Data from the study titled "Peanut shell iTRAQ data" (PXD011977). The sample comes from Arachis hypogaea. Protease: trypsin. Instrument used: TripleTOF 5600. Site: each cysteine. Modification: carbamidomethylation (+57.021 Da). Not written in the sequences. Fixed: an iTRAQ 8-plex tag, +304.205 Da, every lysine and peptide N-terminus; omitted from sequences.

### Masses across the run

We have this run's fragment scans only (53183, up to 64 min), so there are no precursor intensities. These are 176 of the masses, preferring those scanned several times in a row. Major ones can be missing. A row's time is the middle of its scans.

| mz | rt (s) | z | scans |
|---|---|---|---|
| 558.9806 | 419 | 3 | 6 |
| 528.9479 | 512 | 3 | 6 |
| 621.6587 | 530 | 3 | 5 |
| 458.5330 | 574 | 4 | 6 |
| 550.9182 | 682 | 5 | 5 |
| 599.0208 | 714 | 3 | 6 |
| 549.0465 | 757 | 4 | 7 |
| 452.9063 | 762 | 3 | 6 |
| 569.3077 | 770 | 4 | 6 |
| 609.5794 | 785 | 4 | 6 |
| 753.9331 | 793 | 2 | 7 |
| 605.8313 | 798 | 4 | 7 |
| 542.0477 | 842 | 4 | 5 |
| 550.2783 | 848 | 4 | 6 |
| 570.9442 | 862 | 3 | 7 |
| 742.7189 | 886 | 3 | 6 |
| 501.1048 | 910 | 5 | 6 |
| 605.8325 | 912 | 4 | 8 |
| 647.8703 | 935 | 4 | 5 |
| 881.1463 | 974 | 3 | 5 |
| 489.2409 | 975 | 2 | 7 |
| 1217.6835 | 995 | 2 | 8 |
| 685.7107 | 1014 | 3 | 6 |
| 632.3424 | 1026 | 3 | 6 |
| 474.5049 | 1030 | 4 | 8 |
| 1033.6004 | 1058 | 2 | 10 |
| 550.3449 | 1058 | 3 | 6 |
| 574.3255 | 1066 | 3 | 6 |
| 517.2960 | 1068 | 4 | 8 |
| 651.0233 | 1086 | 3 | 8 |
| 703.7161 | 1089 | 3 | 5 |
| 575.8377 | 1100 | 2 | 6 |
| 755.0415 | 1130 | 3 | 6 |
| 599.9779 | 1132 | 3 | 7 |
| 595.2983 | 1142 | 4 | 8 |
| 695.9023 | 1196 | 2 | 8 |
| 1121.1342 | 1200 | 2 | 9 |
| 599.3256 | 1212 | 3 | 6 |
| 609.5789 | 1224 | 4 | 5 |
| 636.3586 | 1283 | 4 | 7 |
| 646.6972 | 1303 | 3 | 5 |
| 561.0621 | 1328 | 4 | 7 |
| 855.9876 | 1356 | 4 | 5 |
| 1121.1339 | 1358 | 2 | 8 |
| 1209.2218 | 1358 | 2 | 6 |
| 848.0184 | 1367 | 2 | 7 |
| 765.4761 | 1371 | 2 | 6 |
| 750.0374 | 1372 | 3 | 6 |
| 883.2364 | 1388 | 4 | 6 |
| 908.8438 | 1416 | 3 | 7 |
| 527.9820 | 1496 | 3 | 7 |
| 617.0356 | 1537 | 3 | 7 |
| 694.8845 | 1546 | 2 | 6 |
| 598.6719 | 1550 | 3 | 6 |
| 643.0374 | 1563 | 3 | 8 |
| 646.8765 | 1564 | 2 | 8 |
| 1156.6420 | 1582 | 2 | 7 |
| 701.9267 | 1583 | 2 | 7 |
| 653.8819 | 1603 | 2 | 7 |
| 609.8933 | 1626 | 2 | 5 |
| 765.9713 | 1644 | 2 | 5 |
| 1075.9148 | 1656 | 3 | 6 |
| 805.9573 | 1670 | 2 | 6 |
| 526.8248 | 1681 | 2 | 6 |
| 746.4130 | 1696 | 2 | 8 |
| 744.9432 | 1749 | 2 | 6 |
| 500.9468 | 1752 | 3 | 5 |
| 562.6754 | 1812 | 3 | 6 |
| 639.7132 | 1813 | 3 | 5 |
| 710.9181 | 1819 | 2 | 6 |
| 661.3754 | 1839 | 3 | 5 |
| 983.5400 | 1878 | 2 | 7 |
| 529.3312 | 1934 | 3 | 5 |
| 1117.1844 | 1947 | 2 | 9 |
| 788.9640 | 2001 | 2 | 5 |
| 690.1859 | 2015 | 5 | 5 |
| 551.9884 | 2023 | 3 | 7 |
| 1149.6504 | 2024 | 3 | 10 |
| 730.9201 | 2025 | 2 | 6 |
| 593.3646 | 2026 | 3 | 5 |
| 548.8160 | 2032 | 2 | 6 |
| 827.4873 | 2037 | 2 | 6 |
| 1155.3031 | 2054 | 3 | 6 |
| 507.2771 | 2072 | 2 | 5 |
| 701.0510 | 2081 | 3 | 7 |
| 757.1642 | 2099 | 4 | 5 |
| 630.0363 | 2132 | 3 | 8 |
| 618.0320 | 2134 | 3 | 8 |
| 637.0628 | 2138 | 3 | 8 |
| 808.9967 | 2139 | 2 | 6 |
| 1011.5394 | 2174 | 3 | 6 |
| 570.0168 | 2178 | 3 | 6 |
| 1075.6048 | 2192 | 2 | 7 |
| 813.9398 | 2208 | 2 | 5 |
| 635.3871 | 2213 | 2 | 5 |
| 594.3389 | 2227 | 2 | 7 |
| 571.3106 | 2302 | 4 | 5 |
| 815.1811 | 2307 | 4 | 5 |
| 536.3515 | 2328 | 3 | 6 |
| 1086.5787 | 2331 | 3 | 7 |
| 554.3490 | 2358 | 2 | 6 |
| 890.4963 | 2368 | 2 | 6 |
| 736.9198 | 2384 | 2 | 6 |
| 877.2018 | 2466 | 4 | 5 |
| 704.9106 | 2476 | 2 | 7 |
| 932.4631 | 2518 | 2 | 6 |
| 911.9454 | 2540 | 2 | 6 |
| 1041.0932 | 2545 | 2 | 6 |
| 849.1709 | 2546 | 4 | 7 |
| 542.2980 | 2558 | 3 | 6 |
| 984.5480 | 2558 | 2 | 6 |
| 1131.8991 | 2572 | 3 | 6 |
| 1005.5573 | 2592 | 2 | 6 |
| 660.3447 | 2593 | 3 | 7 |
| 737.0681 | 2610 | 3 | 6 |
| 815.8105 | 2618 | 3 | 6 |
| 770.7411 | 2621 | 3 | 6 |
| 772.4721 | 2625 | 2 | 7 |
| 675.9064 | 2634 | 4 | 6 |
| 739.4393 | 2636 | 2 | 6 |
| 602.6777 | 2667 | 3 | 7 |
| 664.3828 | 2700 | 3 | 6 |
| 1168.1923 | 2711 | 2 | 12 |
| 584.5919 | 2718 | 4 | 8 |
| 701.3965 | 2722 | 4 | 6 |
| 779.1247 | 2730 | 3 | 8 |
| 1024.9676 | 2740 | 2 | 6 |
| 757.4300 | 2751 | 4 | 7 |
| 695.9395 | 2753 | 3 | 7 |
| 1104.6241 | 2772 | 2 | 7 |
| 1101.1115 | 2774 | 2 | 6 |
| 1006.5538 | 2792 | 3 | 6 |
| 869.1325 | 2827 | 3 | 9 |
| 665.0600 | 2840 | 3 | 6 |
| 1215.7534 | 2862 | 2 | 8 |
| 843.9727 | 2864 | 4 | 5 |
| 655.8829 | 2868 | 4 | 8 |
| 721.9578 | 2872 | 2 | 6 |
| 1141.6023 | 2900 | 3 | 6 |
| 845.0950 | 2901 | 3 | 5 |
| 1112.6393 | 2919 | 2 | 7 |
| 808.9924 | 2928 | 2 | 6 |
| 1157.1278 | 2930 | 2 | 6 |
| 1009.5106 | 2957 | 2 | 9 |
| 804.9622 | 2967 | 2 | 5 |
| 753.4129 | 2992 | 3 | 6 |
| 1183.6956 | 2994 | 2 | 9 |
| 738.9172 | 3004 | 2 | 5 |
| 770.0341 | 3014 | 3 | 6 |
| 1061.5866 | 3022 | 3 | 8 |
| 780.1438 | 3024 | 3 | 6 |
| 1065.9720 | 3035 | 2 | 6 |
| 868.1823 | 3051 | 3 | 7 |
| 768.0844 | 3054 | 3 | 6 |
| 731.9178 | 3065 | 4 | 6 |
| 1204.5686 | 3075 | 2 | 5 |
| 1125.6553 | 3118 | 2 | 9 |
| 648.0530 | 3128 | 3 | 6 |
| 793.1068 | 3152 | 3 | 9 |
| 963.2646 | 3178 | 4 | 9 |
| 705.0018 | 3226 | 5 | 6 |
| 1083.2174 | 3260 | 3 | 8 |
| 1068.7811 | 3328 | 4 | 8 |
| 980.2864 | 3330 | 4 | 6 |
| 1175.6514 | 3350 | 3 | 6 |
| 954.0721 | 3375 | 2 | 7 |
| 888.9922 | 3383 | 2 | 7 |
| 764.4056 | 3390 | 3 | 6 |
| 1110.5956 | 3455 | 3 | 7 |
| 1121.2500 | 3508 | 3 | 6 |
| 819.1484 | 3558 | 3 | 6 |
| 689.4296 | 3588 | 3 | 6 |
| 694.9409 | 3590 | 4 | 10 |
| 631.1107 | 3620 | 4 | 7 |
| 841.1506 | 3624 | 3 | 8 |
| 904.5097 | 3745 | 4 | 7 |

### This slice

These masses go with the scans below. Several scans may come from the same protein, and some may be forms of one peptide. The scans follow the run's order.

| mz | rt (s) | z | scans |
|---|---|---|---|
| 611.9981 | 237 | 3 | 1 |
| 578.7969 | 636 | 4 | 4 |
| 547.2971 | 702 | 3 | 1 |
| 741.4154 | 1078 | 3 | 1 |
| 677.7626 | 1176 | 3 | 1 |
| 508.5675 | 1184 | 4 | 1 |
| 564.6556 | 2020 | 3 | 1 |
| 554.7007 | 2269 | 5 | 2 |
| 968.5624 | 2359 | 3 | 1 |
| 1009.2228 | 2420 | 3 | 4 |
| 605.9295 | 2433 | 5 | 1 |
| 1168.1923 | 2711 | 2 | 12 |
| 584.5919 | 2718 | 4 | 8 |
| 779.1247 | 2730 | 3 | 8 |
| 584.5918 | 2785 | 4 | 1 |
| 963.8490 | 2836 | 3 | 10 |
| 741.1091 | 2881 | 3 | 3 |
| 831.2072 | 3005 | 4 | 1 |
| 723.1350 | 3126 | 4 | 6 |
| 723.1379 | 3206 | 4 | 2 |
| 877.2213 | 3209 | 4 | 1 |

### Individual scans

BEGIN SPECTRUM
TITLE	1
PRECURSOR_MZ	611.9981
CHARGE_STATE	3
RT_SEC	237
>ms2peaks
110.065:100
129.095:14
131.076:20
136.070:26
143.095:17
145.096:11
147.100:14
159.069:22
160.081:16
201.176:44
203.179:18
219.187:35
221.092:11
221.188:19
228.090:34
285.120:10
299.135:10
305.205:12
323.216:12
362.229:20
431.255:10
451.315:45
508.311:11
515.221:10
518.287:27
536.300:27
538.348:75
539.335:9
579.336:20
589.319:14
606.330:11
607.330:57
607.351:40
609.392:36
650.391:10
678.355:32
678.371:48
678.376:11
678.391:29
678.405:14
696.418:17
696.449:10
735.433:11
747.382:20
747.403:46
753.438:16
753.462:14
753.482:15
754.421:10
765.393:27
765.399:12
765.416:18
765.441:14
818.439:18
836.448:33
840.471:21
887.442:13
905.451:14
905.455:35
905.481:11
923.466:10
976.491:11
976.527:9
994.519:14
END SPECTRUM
Peak assignments:
451.315	y1 +K
538.348	y2 +S
609.392	y3 +A
696.418	y4 +S
753.438	y5 +G
840.471	y6 +S
362.229	b1 +G
536.300	b3 +SS
607.330	b4 +A
678.371	b5 +A
765.399	b6 +S
836.448	b7 +A
923.466	b8 +S
994.519	b9 +A
678.405	y4-H2O
735.433	y5-H2O
431.255	b2-H2O
518.287	b3-H2O
589.319	b4-H2O
747.403	b6-H2O
818.439	b7-H2O
905.455	b8-H2O
976.491	b9-H2O
508.311	a3
579.336	a4
606.330	precursor-NH3+++
Proposed sequence: GSSAASASASGSASK (near certain)
From: Protein argonaute (Ahy_A03g016983, A0A445E4X2)

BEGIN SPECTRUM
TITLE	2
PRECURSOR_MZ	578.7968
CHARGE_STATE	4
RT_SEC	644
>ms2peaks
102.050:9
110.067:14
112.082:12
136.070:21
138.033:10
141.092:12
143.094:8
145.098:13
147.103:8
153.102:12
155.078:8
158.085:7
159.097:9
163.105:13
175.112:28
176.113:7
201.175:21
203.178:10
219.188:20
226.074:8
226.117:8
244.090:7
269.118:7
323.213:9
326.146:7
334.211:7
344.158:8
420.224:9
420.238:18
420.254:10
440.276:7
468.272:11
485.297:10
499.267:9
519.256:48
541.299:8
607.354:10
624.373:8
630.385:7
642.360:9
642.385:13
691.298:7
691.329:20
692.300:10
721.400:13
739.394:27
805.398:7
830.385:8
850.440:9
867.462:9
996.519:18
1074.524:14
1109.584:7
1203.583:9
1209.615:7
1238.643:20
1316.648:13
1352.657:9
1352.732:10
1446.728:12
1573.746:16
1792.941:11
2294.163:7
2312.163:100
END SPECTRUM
Peak assignments:
519.256	y5
691.298	y7 +GD
1074.524	y10 +NLR
1203.583	y11 +E
1316.648	y12 +L
468.272	b1 +Y
624.373	b2 +R
867.462	b4 +NE
996.519	b5 +E
1109.584	b6 +L
1238.643	b7 +E
1352.657	b8 +N
541.299	b10+++ +LR
344.158	y3-NH3
830.385	y8-NH3
607.354	b2-NH3
721.400	b3-NH3
850.440	b4-NH3
440.276	a1
Proposed sequence: YRNEELENLRGDGTGER (near certain)
From: Lipoxygenase (DS421_19g647410, A0A6B9V5K7)

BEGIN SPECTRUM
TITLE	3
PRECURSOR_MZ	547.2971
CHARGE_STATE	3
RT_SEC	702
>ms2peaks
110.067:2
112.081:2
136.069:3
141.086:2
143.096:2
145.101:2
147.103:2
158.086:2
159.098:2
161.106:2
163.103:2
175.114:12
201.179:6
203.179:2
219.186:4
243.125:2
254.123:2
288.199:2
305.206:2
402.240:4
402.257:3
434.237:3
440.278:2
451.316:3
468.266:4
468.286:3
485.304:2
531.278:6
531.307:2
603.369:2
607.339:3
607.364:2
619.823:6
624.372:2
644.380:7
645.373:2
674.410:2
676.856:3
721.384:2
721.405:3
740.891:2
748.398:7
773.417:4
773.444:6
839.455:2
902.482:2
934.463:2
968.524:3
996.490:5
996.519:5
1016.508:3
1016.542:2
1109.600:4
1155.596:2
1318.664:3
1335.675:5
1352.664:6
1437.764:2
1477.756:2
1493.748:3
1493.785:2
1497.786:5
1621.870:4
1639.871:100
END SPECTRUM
Relative to scan 2, this peptide measures about 672.29 Da lighter. Recurring here: that scan's b2, b5, b6 and b8. Shifted by that mass: that scan's y10 to 402.240 (y3 here).
Peak assignments:
288.199	y2 +LR
402.240	y3 +N
644.380	y5 +LE
773.417	y6 +E
1016.508	y8 +NE
468.286	b1 +Y
624.372	b2 +R
434.237	b4++ +NE
996.519	b5 +E
1109.600	b6 +L
619.823	b7++ +E
1352.664	b8 +N
676.856	b8++
1155.596	y9-NH3
607.339	b2-NH3
721.384	b3-NH3
1335.675	b8-NH3
440.278	a1
1639.871	precursor
Proposed sequence: YRNEELENLR (near certain)
From: Lipoxygenase (DS421_19g647410, A0A6B9V5K7)

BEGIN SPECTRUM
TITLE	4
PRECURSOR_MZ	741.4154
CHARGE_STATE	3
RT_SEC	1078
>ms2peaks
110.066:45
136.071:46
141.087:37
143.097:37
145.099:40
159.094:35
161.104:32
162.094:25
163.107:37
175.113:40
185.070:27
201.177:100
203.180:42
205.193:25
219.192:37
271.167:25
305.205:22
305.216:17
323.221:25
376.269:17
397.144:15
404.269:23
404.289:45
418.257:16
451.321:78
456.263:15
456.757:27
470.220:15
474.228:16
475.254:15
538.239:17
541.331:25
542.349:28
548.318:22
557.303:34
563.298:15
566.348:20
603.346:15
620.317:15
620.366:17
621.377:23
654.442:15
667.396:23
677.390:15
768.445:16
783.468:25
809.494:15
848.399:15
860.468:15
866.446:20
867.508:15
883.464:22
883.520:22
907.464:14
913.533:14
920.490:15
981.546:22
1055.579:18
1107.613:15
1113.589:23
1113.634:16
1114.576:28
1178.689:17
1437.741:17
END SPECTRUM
Peak assignments:
451.321	y1 +K
566.348	y2 +D
667.396	y3 +T
768.445	y4 +T
883.464	y5 +D
783.468	b4
456.757	b5++ +E
1113.589	b7 +SN
557.303	b7++
866.446	y5-NH3
603.346	y8-H2O++
981.546	b6-H2O
1437.741	b10-NH3
305.216	cleaved tag
Proposed sequence: VHLEESNIIDTTDK (near certain)
From: AT3G52170-like helix-turn-helix domain-containing protein (Ahy_B09g098607, A0A444XRQ1)

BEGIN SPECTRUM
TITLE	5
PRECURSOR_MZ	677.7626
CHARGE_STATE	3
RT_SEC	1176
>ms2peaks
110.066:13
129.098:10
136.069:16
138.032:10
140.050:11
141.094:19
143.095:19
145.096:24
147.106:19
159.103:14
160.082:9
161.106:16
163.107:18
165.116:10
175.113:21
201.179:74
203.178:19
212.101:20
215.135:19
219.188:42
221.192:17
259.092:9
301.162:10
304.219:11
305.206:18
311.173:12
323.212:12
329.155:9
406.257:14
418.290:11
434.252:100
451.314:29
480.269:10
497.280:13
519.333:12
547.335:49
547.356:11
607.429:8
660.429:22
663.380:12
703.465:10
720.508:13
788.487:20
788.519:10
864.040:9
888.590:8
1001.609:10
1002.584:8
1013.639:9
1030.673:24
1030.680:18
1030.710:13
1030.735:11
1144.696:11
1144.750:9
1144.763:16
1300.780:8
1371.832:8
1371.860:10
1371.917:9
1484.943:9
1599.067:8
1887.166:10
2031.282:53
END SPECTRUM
Peak assignments:
607.429	y2 +KR
304.219	y2++
720.508	y3 +I
1030.673	y6 +PNV
1144.696	y7 +N
1300.780	y9 +GV
1371.832	y10 +A
1484.943	y11 +I
434.252	b1 +E
547.335	b2 +I
660.429	b3 +I
788.487	b5 +AG
1001.609	b7 +VN
703.465	y3-NH3
1013.639	y6-NH3
406.257	a1
311.173	int VNP
Proposed sequence: EIIAGVNPNVIKR (near certain)
From: a variant or close relative of Lipoxygenase (DS421_19g647410, A0A6B9V5K7)

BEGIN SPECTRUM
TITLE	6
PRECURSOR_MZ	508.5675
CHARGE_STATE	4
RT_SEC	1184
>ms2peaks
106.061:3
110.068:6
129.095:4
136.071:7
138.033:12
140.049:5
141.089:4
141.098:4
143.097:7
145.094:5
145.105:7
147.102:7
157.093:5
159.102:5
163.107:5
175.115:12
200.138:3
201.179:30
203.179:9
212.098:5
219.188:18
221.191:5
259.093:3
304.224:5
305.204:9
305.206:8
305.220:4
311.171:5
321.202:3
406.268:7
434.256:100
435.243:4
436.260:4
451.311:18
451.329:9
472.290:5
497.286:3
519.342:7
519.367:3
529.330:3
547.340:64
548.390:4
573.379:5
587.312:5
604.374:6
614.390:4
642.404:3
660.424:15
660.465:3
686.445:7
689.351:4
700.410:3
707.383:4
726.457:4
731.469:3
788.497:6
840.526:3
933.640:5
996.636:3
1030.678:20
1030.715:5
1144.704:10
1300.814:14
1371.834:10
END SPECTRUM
Same neutral mass as scan 5, in a different charge state and at about the same time. The peaks in common include scan 5's b1, b2, b3, b5, y6, y7 and y10.
Peak assignments:
1030.678	y6
1144.704	y7 +N
1300.814	y9 +GV
1371.834	y10 +A
434.256	b1 +E
547.340	b2 +I
660.424	b3 +I
731.469	b4 +A
788.497	b5 +G
529.330	b2-H2O
642.404	b3-H2O
519.342	a2
311.171	int VNP
Proposed sequence: EIIAGVNPNVIKR (near certain)
From: a variant or close relative of Lipoxygenase (DS421_19g647410, A0A6B9V5K7)

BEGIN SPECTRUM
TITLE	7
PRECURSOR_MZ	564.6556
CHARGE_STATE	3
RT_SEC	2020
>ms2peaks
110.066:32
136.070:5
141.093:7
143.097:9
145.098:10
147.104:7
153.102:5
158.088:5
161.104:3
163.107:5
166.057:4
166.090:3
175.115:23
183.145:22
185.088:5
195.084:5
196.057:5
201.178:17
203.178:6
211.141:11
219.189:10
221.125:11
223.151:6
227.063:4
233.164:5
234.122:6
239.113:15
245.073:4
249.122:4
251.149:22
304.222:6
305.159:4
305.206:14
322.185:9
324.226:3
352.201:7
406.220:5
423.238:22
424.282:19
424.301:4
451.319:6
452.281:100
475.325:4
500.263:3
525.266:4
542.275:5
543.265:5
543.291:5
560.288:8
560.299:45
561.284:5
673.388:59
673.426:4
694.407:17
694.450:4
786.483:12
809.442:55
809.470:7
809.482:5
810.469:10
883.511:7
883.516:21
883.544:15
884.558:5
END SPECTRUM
Peak assignments:
175.115	y1 +R
322.185	y2 +F
423.238	y3 +T
560.299	y4 +H
673.388	y5 +L
883.516	y7 +PI
452.281	b1 +F
694.407	b3 +IE
809.442	b4 +D
305.159	y2-NH3
542.275	y4-H2O
543.265	y4-NH3
424.282	a1
239.113	int HT
249.122	int TF
251.149	int LH
324.226	int PIL
352.201	int LHT
Proposed sequence: FIEDPILHTFR (near certain)
From: Allene oxide synthase (Ahy_A07g034371, A0A445CBQ5)

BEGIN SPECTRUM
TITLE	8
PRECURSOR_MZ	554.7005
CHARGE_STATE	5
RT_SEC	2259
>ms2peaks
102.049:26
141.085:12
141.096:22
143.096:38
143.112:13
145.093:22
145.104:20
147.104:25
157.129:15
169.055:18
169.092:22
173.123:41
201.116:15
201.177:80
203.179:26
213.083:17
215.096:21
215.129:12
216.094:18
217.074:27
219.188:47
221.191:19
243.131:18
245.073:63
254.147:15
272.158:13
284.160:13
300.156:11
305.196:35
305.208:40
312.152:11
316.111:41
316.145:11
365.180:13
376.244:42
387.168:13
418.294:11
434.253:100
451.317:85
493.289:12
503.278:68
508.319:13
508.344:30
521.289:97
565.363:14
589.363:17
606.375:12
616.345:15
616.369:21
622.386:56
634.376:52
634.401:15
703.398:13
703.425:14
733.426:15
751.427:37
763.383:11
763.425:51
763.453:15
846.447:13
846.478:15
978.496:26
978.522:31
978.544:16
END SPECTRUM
Peak assignments:
451.317	y1 +K
565.363	y2 +N
622.386	y3 +G
751.427	y4 +E
434.253	b1 +E
521.289	b2 +S
634.376	b3 +L
763.425	b4 +E
978.496	b6 +TN
733.426	y4-H2O
503.278	b2-H2O
616.369	b3-H2O
846.447	b5-H2O
493.289	a2
606.375	a3
300.156	int LEG
Proposed sequence: ESLETNLEGLTVDEALEGNK (toss-up) or ESLETNLEGLTVDEAIEGNK (toss-up)
These differ only by I and L, which have the same mass.
From: Lipoxygenase (DS421_19g647410, A0A6B9V5K7)

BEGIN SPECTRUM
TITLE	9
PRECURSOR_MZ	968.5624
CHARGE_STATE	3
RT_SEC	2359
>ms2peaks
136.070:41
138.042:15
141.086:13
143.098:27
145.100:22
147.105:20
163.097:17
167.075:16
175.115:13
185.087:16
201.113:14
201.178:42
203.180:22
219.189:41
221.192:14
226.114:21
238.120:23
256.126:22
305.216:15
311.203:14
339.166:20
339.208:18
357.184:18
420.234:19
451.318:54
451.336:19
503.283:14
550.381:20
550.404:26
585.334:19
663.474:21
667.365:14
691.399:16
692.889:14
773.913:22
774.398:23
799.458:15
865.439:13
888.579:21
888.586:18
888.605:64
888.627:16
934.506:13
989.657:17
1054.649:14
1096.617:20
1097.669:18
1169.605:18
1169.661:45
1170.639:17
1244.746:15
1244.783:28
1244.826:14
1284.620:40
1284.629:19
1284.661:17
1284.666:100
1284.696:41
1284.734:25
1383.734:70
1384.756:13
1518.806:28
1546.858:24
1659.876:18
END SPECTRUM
Peak assignments:
451.318	y1 +K
550.381	y2 +V
663.474	y3 +L
888.579	y6 +PGA
1244.746	y10
420.234	b1 +D
1169.605	b7
1284.661	b8 +D
1383.734	b9 +V
1659.876	b11 +YL
Proposed sequence: DRIFFAN[Deamidated]DVYLPSATPGALVK (likely)
From: Lipoxygenase (DS421_19g647410, A0A6B9V5K7), if the peptide is right

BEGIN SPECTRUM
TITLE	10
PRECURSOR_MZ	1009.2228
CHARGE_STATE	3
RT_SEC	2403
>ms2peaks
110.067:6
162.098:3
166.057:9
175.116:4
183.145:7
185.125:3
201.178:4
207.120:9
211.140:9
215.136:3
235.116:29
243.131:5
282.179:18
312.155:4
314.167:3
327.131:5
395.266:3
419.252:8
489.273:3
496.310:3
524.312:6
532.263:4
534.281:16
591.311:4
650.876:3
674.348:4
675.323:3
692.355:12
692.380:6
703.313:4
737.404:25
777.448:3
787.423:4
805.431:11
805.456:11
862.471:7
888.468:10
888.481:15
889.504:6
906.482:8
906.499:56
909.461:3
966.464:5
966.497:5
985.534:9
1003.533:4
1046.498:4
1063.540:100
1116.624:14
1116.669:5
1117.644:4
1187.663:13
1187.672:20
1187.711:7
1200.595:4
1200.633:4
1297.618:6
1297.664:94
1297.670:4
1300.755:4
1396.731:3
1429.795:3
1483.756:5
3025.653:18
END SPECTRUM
Peak assignments:
175.116	y1 +R
489.273	y5
737.404	y7 +TF
966.464	y10 +GGD
532.263	y11++ +P
1200.595	y12 +H
1297.618	y13 +P
1483.756	y15 +SV
419.252	b1 +N
534.281	b2 +D
591.311	b3 +G
692.355	b4 +T
805.431	b5 +L
906.482	b6 +T
1003.533	b7 +P
1116.624	b8 +L
1187.663	b9 +A
1300.755	b10 +I
1429.795	b11 +E
1297.670	b23++
1046.498	y11-NH3
674.348	b4-H2O
675.323	b4-NH3
787.423	b5-H2O
888.468	b6-H2O
985.534	b7-H2O
282.179	int PLA
327.131	int PGGD
395.266	int PLAI
524.312	int PLAIE
Proposed sequence: NDGTLTPLAIELSVPHPGGDTFGAVSR (near certain)
From: Lipoxygenase (DS421_19g647410, A0A6B9V5K7)

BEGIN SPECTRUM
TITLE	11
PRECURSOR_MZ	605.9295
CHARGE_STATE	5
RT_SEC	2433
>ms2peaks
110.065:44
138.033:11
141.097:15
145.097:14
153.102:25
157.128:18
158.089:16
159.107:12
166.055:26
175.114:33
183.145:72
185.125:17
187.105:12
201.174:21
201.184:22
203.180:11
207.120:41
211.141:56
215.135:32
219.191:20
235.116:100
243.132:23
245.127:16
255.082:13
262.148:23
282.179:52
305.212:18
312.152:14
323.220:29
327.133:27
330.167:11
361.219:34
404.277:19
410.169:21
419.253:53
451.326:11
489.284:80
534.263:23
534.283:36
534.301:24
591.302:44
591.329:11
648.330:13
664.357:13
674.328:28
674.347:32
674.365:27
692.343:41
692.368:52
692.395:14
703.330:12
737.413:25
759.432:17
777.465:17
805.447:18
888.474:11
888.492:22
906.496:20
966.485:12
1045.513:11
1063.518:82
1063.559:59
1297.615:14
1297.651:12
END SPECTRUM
Same neutral mass as scan 10, at another charge. Recurring here: that scan's b2, b3, b4, b5, b6, b23++, y5 and y13.
Peak assignments:
262.148	y2 +SR
361.219	y3 +V
489.284	y5 +GA
1063.518	y11
1297.615	y13 +PH
419.253	b1 +N
534.283	b2 +D
591.302	b3 +G
692.343	b4 +T
805.447	b5 +L
906.496	b6 +T
1297.651	b23++
158.089	y1-NH3
245.127	y2-NH3
1045.513	y11-H2O
674.347	b4-H2O
888.474	b6-H2O
664.357	a4
282.179	int PLA
312.152	int ELS-H2O
330.167	int ELS
305.212	cleaved tag
Proposed sequence: NDGTLTPLAIELSVPHPGGDTFGAVSR (very likely)
From: Lipoxygenase (DS421_19g647410, A0A6B9V5K7)

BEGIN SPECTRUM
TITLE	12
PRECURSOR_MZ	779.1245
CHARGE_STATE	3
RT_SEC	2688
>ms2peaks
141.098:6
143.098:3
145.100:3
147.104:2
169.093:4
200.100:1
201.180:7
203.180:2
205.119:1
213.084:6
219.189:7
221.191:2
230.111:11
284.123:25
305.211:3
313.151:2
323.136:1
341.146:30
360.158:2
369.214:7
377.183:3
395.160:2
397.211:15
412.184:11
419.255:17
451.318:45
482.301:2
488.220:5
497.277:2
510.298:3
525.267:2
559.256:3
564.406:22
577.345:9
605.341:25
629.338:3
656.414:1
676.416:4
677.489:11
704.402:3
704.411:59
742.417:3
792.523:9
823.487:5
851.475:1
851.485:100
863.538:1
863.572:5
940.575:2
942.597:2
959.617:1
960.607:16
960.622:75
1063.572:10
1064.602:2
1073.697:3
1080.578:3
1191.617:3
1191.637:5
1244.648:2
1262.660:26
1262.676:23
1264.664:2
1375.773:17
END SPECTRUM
Peak assignments:
451.318	y1 +K
564.406	y2 +I
677.489	y3 +L
792.523	y4 +D
863.538	y5 +A
960.607	y6 +P
1073.697	y7 +L
419.255	b1 +N
605.341	b2 +W
704.402	b3 +V
851.475	b4 +F
1063.572	b6 +PD
1191.617	b7 +Q
1262.660	b8 +A
942.597	y6-H2O
1244.648	b8-H2O
577.345	a2
676.416	a3
823.487	a4
341.146	int PDQ
360.158	int FPD
397.211	int LPAD
412.184	int PDQA
488.220	int FPDQ
510.298	int PADLI
525.267	int PDQAL
Proposed sequence: NWVFPDQALPADLIK (near certain)
From: Lipoxygenase (DS421_19g647410, A0A6B9V5K7)

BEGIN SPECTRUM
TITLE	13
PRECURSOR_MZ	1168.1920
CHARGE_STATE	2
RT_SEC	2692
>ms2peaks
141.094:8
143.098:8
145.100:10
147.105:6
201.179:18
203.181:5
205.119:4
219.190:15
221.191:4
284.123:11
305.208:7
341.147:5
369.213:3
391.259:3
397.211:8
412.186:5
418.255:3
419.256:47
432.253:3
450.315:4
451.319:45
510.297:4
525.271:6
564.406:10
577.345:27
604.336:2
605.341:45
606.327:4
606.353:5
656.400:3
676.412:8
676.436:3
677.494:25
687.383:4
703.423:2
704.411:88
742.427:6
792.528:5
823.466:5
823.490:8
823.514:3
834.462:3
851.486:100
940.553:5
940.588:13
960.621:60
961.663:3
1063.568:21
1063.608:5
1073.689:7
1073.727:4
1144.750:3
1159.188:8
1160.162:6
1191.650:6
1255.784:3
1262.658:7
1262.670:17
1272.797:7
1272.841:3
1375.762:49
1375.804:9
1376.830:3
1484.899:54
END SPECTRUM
Same neutral mass as scan 12, in a different charge state and at about the same time. Shared peaks include scan 12's b6, b8, y1, y2, y3, y4, y6 and y7.
Peak assignments:
451.319	y1 +K
564.406	y2 +I
677.494	y3 +L
792.528	y4 +D
960.621	y6 +PA
1073.689	y7 +L
1144.750	y8 +A
1272.797	y9 +Q
1484.899	y11 +PD
419.256	b1 +N
605.341	b2 +W
704.411	b3 +V
851.486	b4 +F
1063.568	b6 +PD
1262.658	b8 +QA
1375.762	b9 +L
1255.784	y9-NH3
687.383	b3-NH3
834.462	b4-NH3
391.259	a1
577.345	a2
676.412	a3
823.490	a4
1159.188	precursor-H2O++
341.147	int PDQ
397.211	int LPAD
412.186	int PDQA
510.297	int PADLI
525.271	int PDQAL
Proposed sequence: NWVFPDQALPADLIK (near certain)
From: Lipoxygenase (DS421_19g647410, A0A6B9V5K7)

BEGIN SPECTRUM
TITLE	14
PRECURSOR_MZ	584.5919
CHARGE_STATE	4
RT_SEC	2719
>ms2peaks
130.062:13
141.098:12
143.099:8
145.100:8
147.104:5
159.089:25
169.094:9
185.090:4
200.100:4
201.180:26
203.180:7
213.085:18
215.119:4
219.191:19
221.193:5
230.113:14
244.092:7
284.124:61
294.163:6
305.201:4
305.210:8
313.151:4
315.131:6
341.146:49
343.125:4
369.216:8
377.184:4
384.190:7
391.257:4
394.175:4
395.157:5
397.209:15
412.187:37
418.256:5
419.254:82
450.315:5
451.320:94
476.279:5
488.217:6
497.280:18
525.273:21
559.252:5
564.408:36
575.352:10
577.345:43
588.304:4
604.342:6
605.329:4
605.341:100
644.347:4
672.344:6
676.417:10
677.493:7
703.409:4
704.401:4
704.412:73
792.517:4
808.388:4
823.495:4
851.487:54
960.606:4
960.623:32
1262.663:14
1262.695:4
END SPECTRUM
The same neutral mass as scan 12, at another charge. Recurring here: that scan's b3, b4, b8, y1, y2, y3, y4 and y6.
Peak assignments:
451.320	y1 +K
564.408	y2 +I
677.493	y3 +L
792.517	y4 +D
960.606	y6 +PA
419.254	b1 +N
605.329	b2 +W
704.401	b3 +V
851.487	b4 +F
1262.663	b8
588.304	b2-NH3
391.257	a1
577.345	a2
676.417	a3
284.124	int PAD
315.131	int DQA
341.146	int PDQ
397.209	int LPAD
412.187	int PDQA
488.217	int FPDQ
Proposed sequence: NWVFPDQALPADLIK (near certain)
From: Lipoxygenase (DS421_19g647410, A0A6B9V5K7)

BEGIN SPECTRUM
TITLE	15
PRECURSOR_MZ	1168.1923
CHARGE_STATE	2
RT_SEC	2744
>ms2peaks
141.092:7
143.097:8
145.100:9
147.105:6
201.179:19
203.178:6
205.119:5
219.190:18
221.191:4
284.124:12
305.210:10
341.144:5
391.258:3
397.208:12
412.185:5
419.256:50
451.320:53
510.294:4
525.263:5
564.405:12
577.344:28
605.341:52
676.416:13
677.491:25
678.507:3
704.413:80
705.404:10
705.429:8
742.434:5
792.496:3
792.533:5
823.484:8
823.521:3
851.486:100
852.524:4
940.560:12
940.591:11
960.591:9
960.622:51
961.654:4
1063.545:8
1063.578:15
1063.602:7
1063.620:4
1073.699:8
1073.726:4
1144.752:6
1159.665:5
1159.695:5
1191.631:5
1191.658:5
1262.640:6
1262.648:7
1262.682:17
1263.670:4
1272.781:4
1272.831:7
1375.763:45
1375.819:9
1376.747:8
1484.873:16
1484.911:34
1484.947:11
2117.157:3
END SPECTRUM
Same precursor as scan 13. Recurring here: that scan's y1, y2, y3, y4, y7, y8, y9 and y11.
Peak assignments:
451.320	y1 +K
564.405	y2 +I
677.491	y3 +L
792.533	y4 +D
960.591	y6 +PA
1073.699	y7 +L
1144.752	y8 +A
1272.781	y9 +Q
1484.873	y11 +PD
419.256	b1 +N
605.341	b2 +W
704.413	b3 +V
851.486	b4 +F
1063.545	b6 +PD
1191.631	b7 +Q
1262.648	b8 +A
1375.763	b9 +L
391.258	a1
577.344	a2
676.416	a3
823.484	a4
1159.665	precursor-NH3++
284.124	int PAD
397.208	int LPAD
412.185	int PDQA
510.294	int PADLI
Proposed sequence: NWVFPDQALPADLIK (near certain)
From: Lipoxygenase (DS421_19g647410, A0A6B9V5K7)

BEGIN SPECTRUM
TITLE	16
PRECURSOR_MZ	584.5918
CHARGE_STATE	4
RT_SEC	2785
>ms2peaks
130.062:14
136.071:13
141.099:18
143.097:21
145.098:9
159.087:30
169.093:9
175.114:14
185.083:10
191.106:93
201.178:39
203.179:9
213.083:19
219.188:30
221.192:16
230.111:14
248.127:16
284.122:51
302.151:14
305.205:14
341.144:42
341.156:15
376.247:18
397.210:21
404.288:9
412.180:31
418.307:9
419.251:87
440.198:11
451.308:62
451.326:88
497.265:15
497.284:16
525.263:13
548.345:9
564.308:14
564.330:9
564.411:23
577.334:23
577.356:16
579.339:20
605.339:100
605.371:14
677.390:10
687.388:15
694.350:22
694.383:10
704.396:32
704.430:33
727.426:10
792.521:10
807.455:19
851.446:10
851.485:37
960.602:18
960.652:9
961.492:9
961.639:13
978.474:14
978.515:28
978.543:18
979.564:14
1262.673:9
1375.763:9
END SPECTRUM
The same precursor as scan 14. Recurring here: that scan's b2, b3, b4, b8, y1, y2, y4 and y6.
Peak assignments:
451.326	y1 +K
564.411	y2 +I
792.521	y4 +DL
960.602	y6 +PA
419.251	b1 +N
605.339	b2 +W
704.396	b3 +V
851.485	b4 +F
1262.673	b8
1375.763	b9 +L
807.455	y12-H2O++
687.388	b3-NH3
577.334	a2
397.210	int LPAD
Proposed sequence: NWVFPDQALPADLIK (near certain)
From: Lipoxygenase (DS421_19g647410, A0A6B9V5K7)

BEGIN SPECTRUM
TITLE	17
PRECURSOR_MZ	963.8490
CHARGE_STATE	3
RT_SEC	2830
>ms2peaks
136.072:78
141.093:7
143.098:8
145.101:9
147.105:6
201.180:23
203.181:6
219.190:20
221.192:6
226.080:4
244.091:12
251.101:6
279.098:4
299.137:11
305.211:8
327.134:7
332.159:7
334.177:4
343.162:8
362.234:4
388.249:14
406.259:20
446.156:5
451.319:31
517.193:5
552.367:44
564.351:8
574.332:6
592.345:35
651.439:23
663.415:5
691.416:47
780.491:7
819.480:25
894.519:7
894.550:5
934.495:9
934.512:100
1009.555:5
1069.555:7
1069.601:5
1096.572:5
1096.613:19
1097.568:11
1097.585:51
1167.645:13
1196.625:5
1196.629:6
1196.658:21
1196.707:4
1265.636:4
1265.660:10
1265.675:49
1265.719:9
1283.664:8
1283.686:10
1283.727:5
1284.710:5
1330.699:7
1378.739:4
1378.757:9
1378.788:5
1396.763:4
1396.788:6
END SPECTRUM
Peak assignments:
451.319	y1 +K
552.367	y2 +T
651.439	y3 +V
780.491	y4 +E
894.519	y5 +N
1009.555	y6 +D
1096.572	y7 +S
1167.645	y8 +A
1330.699	y9 +Y
406.259	b1 +T
592.345	b2 +W
691.416	b3 +V
819.480	b4 +Q
934.495	b5 +D
1097.568	b6 +Y
1196.625	b7 +V
1283.664	b8 +S
1396.763	b9 +L
574.332	b2-H2O
1265.636	b8-H2O
1378.739	b9-H2O
564.351	a2
663.415	a3
343.162	int VQD
446.156	int SDNE
Proposed sequence: TWVQDYVSLYYASDNEVTK (near certain)
From: Lipoxygenase (DS421_19g647410, A0A6B9V5K7)

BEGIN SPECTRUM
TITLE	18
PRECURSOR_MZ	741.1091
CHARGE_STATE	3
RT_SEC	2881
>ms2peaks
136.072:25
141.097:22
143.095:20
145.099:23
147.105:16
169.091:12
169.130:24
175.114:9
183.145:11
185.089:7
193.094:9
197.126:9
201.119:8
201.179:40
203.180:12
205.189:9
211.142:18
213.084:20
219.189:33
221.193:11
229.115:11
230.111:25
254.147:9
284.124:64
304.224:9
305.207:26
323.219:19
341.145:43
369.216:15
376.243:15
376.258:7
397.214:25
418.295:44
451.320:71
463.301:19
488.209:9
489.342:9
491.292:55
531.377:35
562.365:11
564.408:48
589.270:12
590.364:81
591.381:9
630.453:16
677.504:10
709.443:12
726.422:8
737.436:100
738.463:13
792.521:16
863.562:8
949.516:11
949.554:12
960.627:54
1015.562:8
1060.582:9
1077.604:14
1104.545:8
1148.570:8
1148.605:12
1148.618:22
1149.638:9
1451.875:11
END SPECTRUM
Compared with scan 16, this peptide measures about 114.03 Da lighter. Shared peaks include scan 16's y1, y2 and y4. Shifted by that mass: that scan's b3 to 590.364 (b2 here), b4 to 737.436 (b3 here).
Peak assignments:
451.320	y1 +K
564.408	y2 +I
677.504	y3 +L
792.521	y4 +D
863.562	y5 +A
960.627	y6 +P
491.292	b1 +W
590.364	b2 +V
737.436	b3 +F
949.516	b5 +PD
1148.605	b7 +QA
463.301	a1
562.365	a2
709.443	a3
341.145	int PDQ
397.214	int LPAD
Proposed sequence: WVFPDQALPADLIK (near certain)
From: Lipoxygenase (DS421_19g647410, A0A6B9V5K7)

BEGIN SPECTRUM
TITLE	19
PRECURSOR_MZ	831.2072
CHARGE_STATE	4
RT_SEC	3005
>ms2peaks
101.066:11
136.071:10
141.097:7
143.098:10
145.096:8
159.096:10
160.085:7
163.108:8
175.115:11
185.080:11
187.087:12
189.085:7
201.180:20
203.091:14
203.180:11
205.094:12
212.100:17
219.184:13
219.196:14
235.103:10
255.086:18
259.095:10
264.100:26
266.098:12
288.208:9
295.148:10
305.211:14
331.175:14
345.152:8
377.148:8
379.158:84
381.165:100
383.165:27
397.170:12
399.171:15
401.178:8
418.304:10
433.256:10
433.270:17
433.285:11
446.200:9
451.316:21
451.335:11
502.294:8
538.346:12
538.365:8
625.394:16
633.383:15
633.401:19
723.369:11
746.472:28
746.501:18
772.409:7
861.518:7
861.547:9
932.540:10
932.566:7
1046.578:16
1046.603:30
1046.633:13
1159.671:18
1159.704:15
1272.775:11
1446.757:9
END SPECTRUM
Peak assignments:
451.316	y1 +K
538.346	y2 +S
625.394	y3 +S
772.409	y4 +M[Oxidation]
723.369	y11++
433.270	b1 +Q
633.383	b3 +SL
746.472	b4 +I
932.540	b6 +N[Deamidated]A
1046.578	b8 +GG
1159.671	b9 +I
502.294	b2-H2O
305.211	cleaved tag
Proposed sequence: QSLIN[Deamidated]AGGIIEQSFLPGGFSVEM[Oxidation]SSK (likely) or QSLIN[Deamidated]AGGIIEQSFLP[Oxidation]GGFSVEMSSK (long shot)
Too few site-determining ions to place the modification firmly.
From: Lipoxygenase (DS421_19g647410, A0A6B9V5K7)

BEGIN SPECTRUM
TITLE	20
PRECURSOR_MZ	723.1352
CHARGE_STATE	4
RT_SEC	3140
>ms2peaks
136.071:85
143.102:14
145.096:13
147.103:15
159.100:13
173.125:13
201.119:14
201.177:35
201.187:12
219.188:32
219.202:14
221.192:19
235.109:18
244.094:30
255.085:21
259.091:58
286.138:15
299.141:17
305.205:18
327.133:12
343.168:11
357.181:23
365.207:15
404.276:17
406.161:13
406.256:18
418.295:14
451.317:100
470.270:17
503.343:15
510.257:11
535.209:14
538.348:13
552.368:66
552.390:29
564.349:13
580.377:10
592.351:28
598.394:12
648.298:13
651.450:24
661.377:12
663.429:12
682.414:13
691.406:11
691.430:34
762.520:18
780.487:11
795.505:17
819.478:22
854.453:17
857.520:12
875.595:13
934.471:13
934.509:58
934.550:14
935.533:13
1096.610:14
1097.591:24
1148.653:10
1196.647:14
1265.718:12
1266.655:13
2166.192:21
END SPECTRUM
The same neutral mass as scan 17, in a different charge state, but 5 min later. Shared peaks include that scan's b4, b5, b6, b7, y1, y2, y3 and y4.
Peak assignments:
451.317	y1 +K
552.368	y2 +T
651.450	y3 +V
780.487	y4 +E
1096.610	y7 +SDN
406.256	b1 +T
592.351	b2 +W
691.406	b3 +V
819.478	b4 +Q
934.509	b5 +D
1097.591	b6 +Y
1196.647	b7 +V
1266.655	b8-NH3
564.349	a2
663.429	a3
343.168	int VQD
Proposed sequence: TWVQDYVSLYYASDNEVTK (near certain)
From: Lipoxygenase (DS421_19g647410, A0A6B9V5K7)

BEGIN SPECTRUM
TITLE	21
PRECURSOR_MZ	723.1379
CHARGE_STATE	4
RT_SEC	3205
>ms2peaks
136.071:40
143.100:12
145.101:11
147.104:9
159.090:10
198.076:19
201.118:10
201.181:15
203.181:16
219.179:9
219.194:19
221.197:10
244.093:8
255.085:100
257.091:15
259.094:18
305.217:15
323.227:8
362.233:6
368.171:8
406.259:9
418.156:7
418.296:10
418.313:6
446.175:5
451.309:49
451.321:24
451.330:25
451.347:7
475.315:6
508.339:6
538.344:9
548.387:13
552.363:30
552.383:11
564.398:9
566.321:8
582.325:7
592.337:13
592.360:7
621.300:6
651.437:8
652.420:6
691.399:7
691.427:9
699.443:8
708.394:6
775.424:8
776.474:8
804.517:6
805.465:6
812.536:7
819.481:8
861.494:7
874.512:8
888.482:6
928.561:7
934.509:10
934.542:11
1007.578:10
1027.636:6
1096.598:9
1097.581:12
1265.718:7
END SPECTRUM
The same neutral mass as scan 17, in a different charge state, but 6 min later. Shared peaks include scan 17's b1, b2, b4, b5, y1, y2 and y3.
Peak assignments:
451.321	y1 +K
552.363	y2 +T
651.437	y3 +V
1096.598	y7
406.259	b1 +T
592.337	b2 +W
691.399	b3 +V
819.481	b4 +Q
934.509	b5 +D
159.090	imm. W
Proposed sequence: TWVQDYVSLYYASDNEVTK (near certain)
From: Lipoxygenase (DS421_19g647410, A0A6B9V5K7)

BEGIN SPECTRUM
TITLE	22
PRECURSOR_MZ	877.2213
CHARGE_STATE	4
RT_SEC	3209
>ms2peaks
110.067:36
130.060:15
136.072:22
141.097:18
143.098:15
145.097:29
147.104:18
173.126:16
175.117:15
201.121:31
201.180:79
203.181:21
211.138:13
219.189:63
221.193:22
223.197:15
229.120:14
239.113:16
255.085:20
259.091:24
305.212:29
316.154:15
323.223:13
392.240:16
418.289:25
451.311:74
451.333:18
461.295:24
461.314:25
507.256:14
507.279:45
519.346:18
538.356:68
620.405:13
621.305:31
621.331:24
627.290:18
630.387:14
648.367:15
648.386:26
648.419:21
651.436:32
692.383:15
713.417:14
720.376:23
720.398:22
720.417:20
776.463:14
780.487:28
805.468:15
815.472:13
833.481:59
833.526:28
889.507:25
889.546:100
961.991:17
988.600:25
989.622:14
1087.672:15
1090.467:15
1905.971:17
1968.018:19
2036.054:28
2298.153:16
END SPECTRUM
Peak assignments:
451.311	y1 +K
538.356	y2 +S
651.436	y3 +L
780.487	y4 +E
392.240	b1 +S
507.279	b2 +N[Deamidated]
621.305	b3 +N
720.376	b4 +V
833.481	b5 +I
815.472	b5-H2O
805.468	a5
316.154	int DSL
305.212	cleaved tag
Proposed sequence: SN[Deamidated]NVIPQFHSNYTDLFDSLDIELSK (likely) or SNN[Deamidated]VIPQFHSNYTDLFDSLDIELSK (long shot)
Too few site-determining ions to place the modification firmly.
From: Allene oxide synthase (Ahy_A07g034371, A0A445CBQ5)

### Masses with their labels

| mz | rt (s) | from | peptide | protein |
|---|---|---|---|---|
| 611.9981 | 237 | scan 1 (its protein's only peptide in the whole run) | GSSAASASASGSASK | Protein argonaute (A0A445E4X2) (rests on one peptide) |
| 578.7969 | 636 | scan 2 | YRNEELENLRGDGTGER | Lipoxygenase (A0A6B9V5K7) |
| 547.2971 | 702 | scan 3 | YRNEELENLR | Lipoxygenase (A0A6B9V5K7) |
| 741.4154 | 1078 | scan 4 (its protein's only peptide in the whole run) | VHLEESNIIDTTDK | AT3G52170-like helix-turn-helix domain-containing protein (A0A444XRQ1) (rests on one peptide) |
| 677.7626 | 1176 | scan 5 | EIIAGVNPNVIKR | a variant or close relative of Lipoxygenase (A0A6B9V5K7) |
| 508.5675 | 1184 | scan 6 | EIIAGVNPNVIKR | a variant or close relative of Lipoxygenase (A0A6B9V5K7) |
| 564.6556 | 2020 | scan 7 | FIEDPILHTFR | Allene oxide synthase (A0A445CBQ5) |
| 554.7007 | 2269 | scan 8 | ESLETNLEGLTVDEALEGNK (I or L uncertain) | Lipoxygenase (A0A6B9V5K7) |
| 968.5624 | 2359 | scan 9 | DRIFFAN[Deamidated]DVYLPSATPGALVK (uncertain) | Lipoxygenase (A0A6B9V5K7), if the peptide is right |
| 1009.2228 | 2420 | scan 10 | NDGTLTPLAIELSVPHPGGDTFGAVSR | Lipoxygenase (A0A6B9V5K7) |
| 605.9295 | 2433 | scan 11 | NDGTLTPLAIELSVPHPGGDTFGAVSR | Lipoxygenase (A0A6B9V5K7) |
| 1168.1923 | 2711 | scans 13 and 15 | NWVFPDQALPADLIK | Lipoxygenase (A0A6B9V5K7) |
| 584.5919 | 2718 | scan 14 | NWVFPDQALPADLIK | Lipoxygenase (A0A6B9V5K7) |
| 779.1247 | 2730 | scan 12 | NWVFPDQALPADLIK | Lipoxygenase (A0A6B9V5K7) |
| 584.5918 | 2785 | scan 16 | NWVFPDQALPADLIK | Lipoxygenase (A0A6B9V5K7) |
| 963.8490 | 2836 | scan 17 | TWVQDYVSLYYASDNEVTK | Lipoxygenase (A0A6B9V5K7) |
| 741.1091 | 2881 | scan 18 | WVFPDQALPADLIK | Lipoxygenase (A0A6B9V5K7) |
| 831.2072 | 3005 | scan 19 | QSLIN[Deamidated]AGGIIEQSFLPGGFSVEM[Oxidation]SSK (site uncertain) | Lipoxygenase (A0A6B9V5K7) |
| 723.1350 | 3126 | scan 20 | TWVQDYVSLYYASDNEVTK | Lipoxygenase (A0A6B9V5K7) |
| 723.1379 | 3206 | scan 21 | TWVQDYVSLYYASDNEVTK | Lipoxygenase (A0A6B9V5K7) |
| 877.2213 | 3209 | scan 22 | SN[Deamidated]NVIPQFHSNYTDLFDSLDIELSK (site uncertain) | Allene oxide synthase (A0A445CBQ5) |

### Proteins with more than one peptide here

- Scans 2, 3, 5, 6, 8, 10, 11, 12, 13, 14, 15, 16, 17, 18, 19, 20 and 21: 9 peptides of Lipoxygenase (DS421_19g647410, A0A6B9V5K7) or of its close relatives. Scan 9 may belong here too.
- Scans 7 and 22: 2 peptides of Allene oxide synthase (Ahy_A07g034371, A0A445CBQ5). These scans cover residues 171-195 and 253-263 of its 510 residues.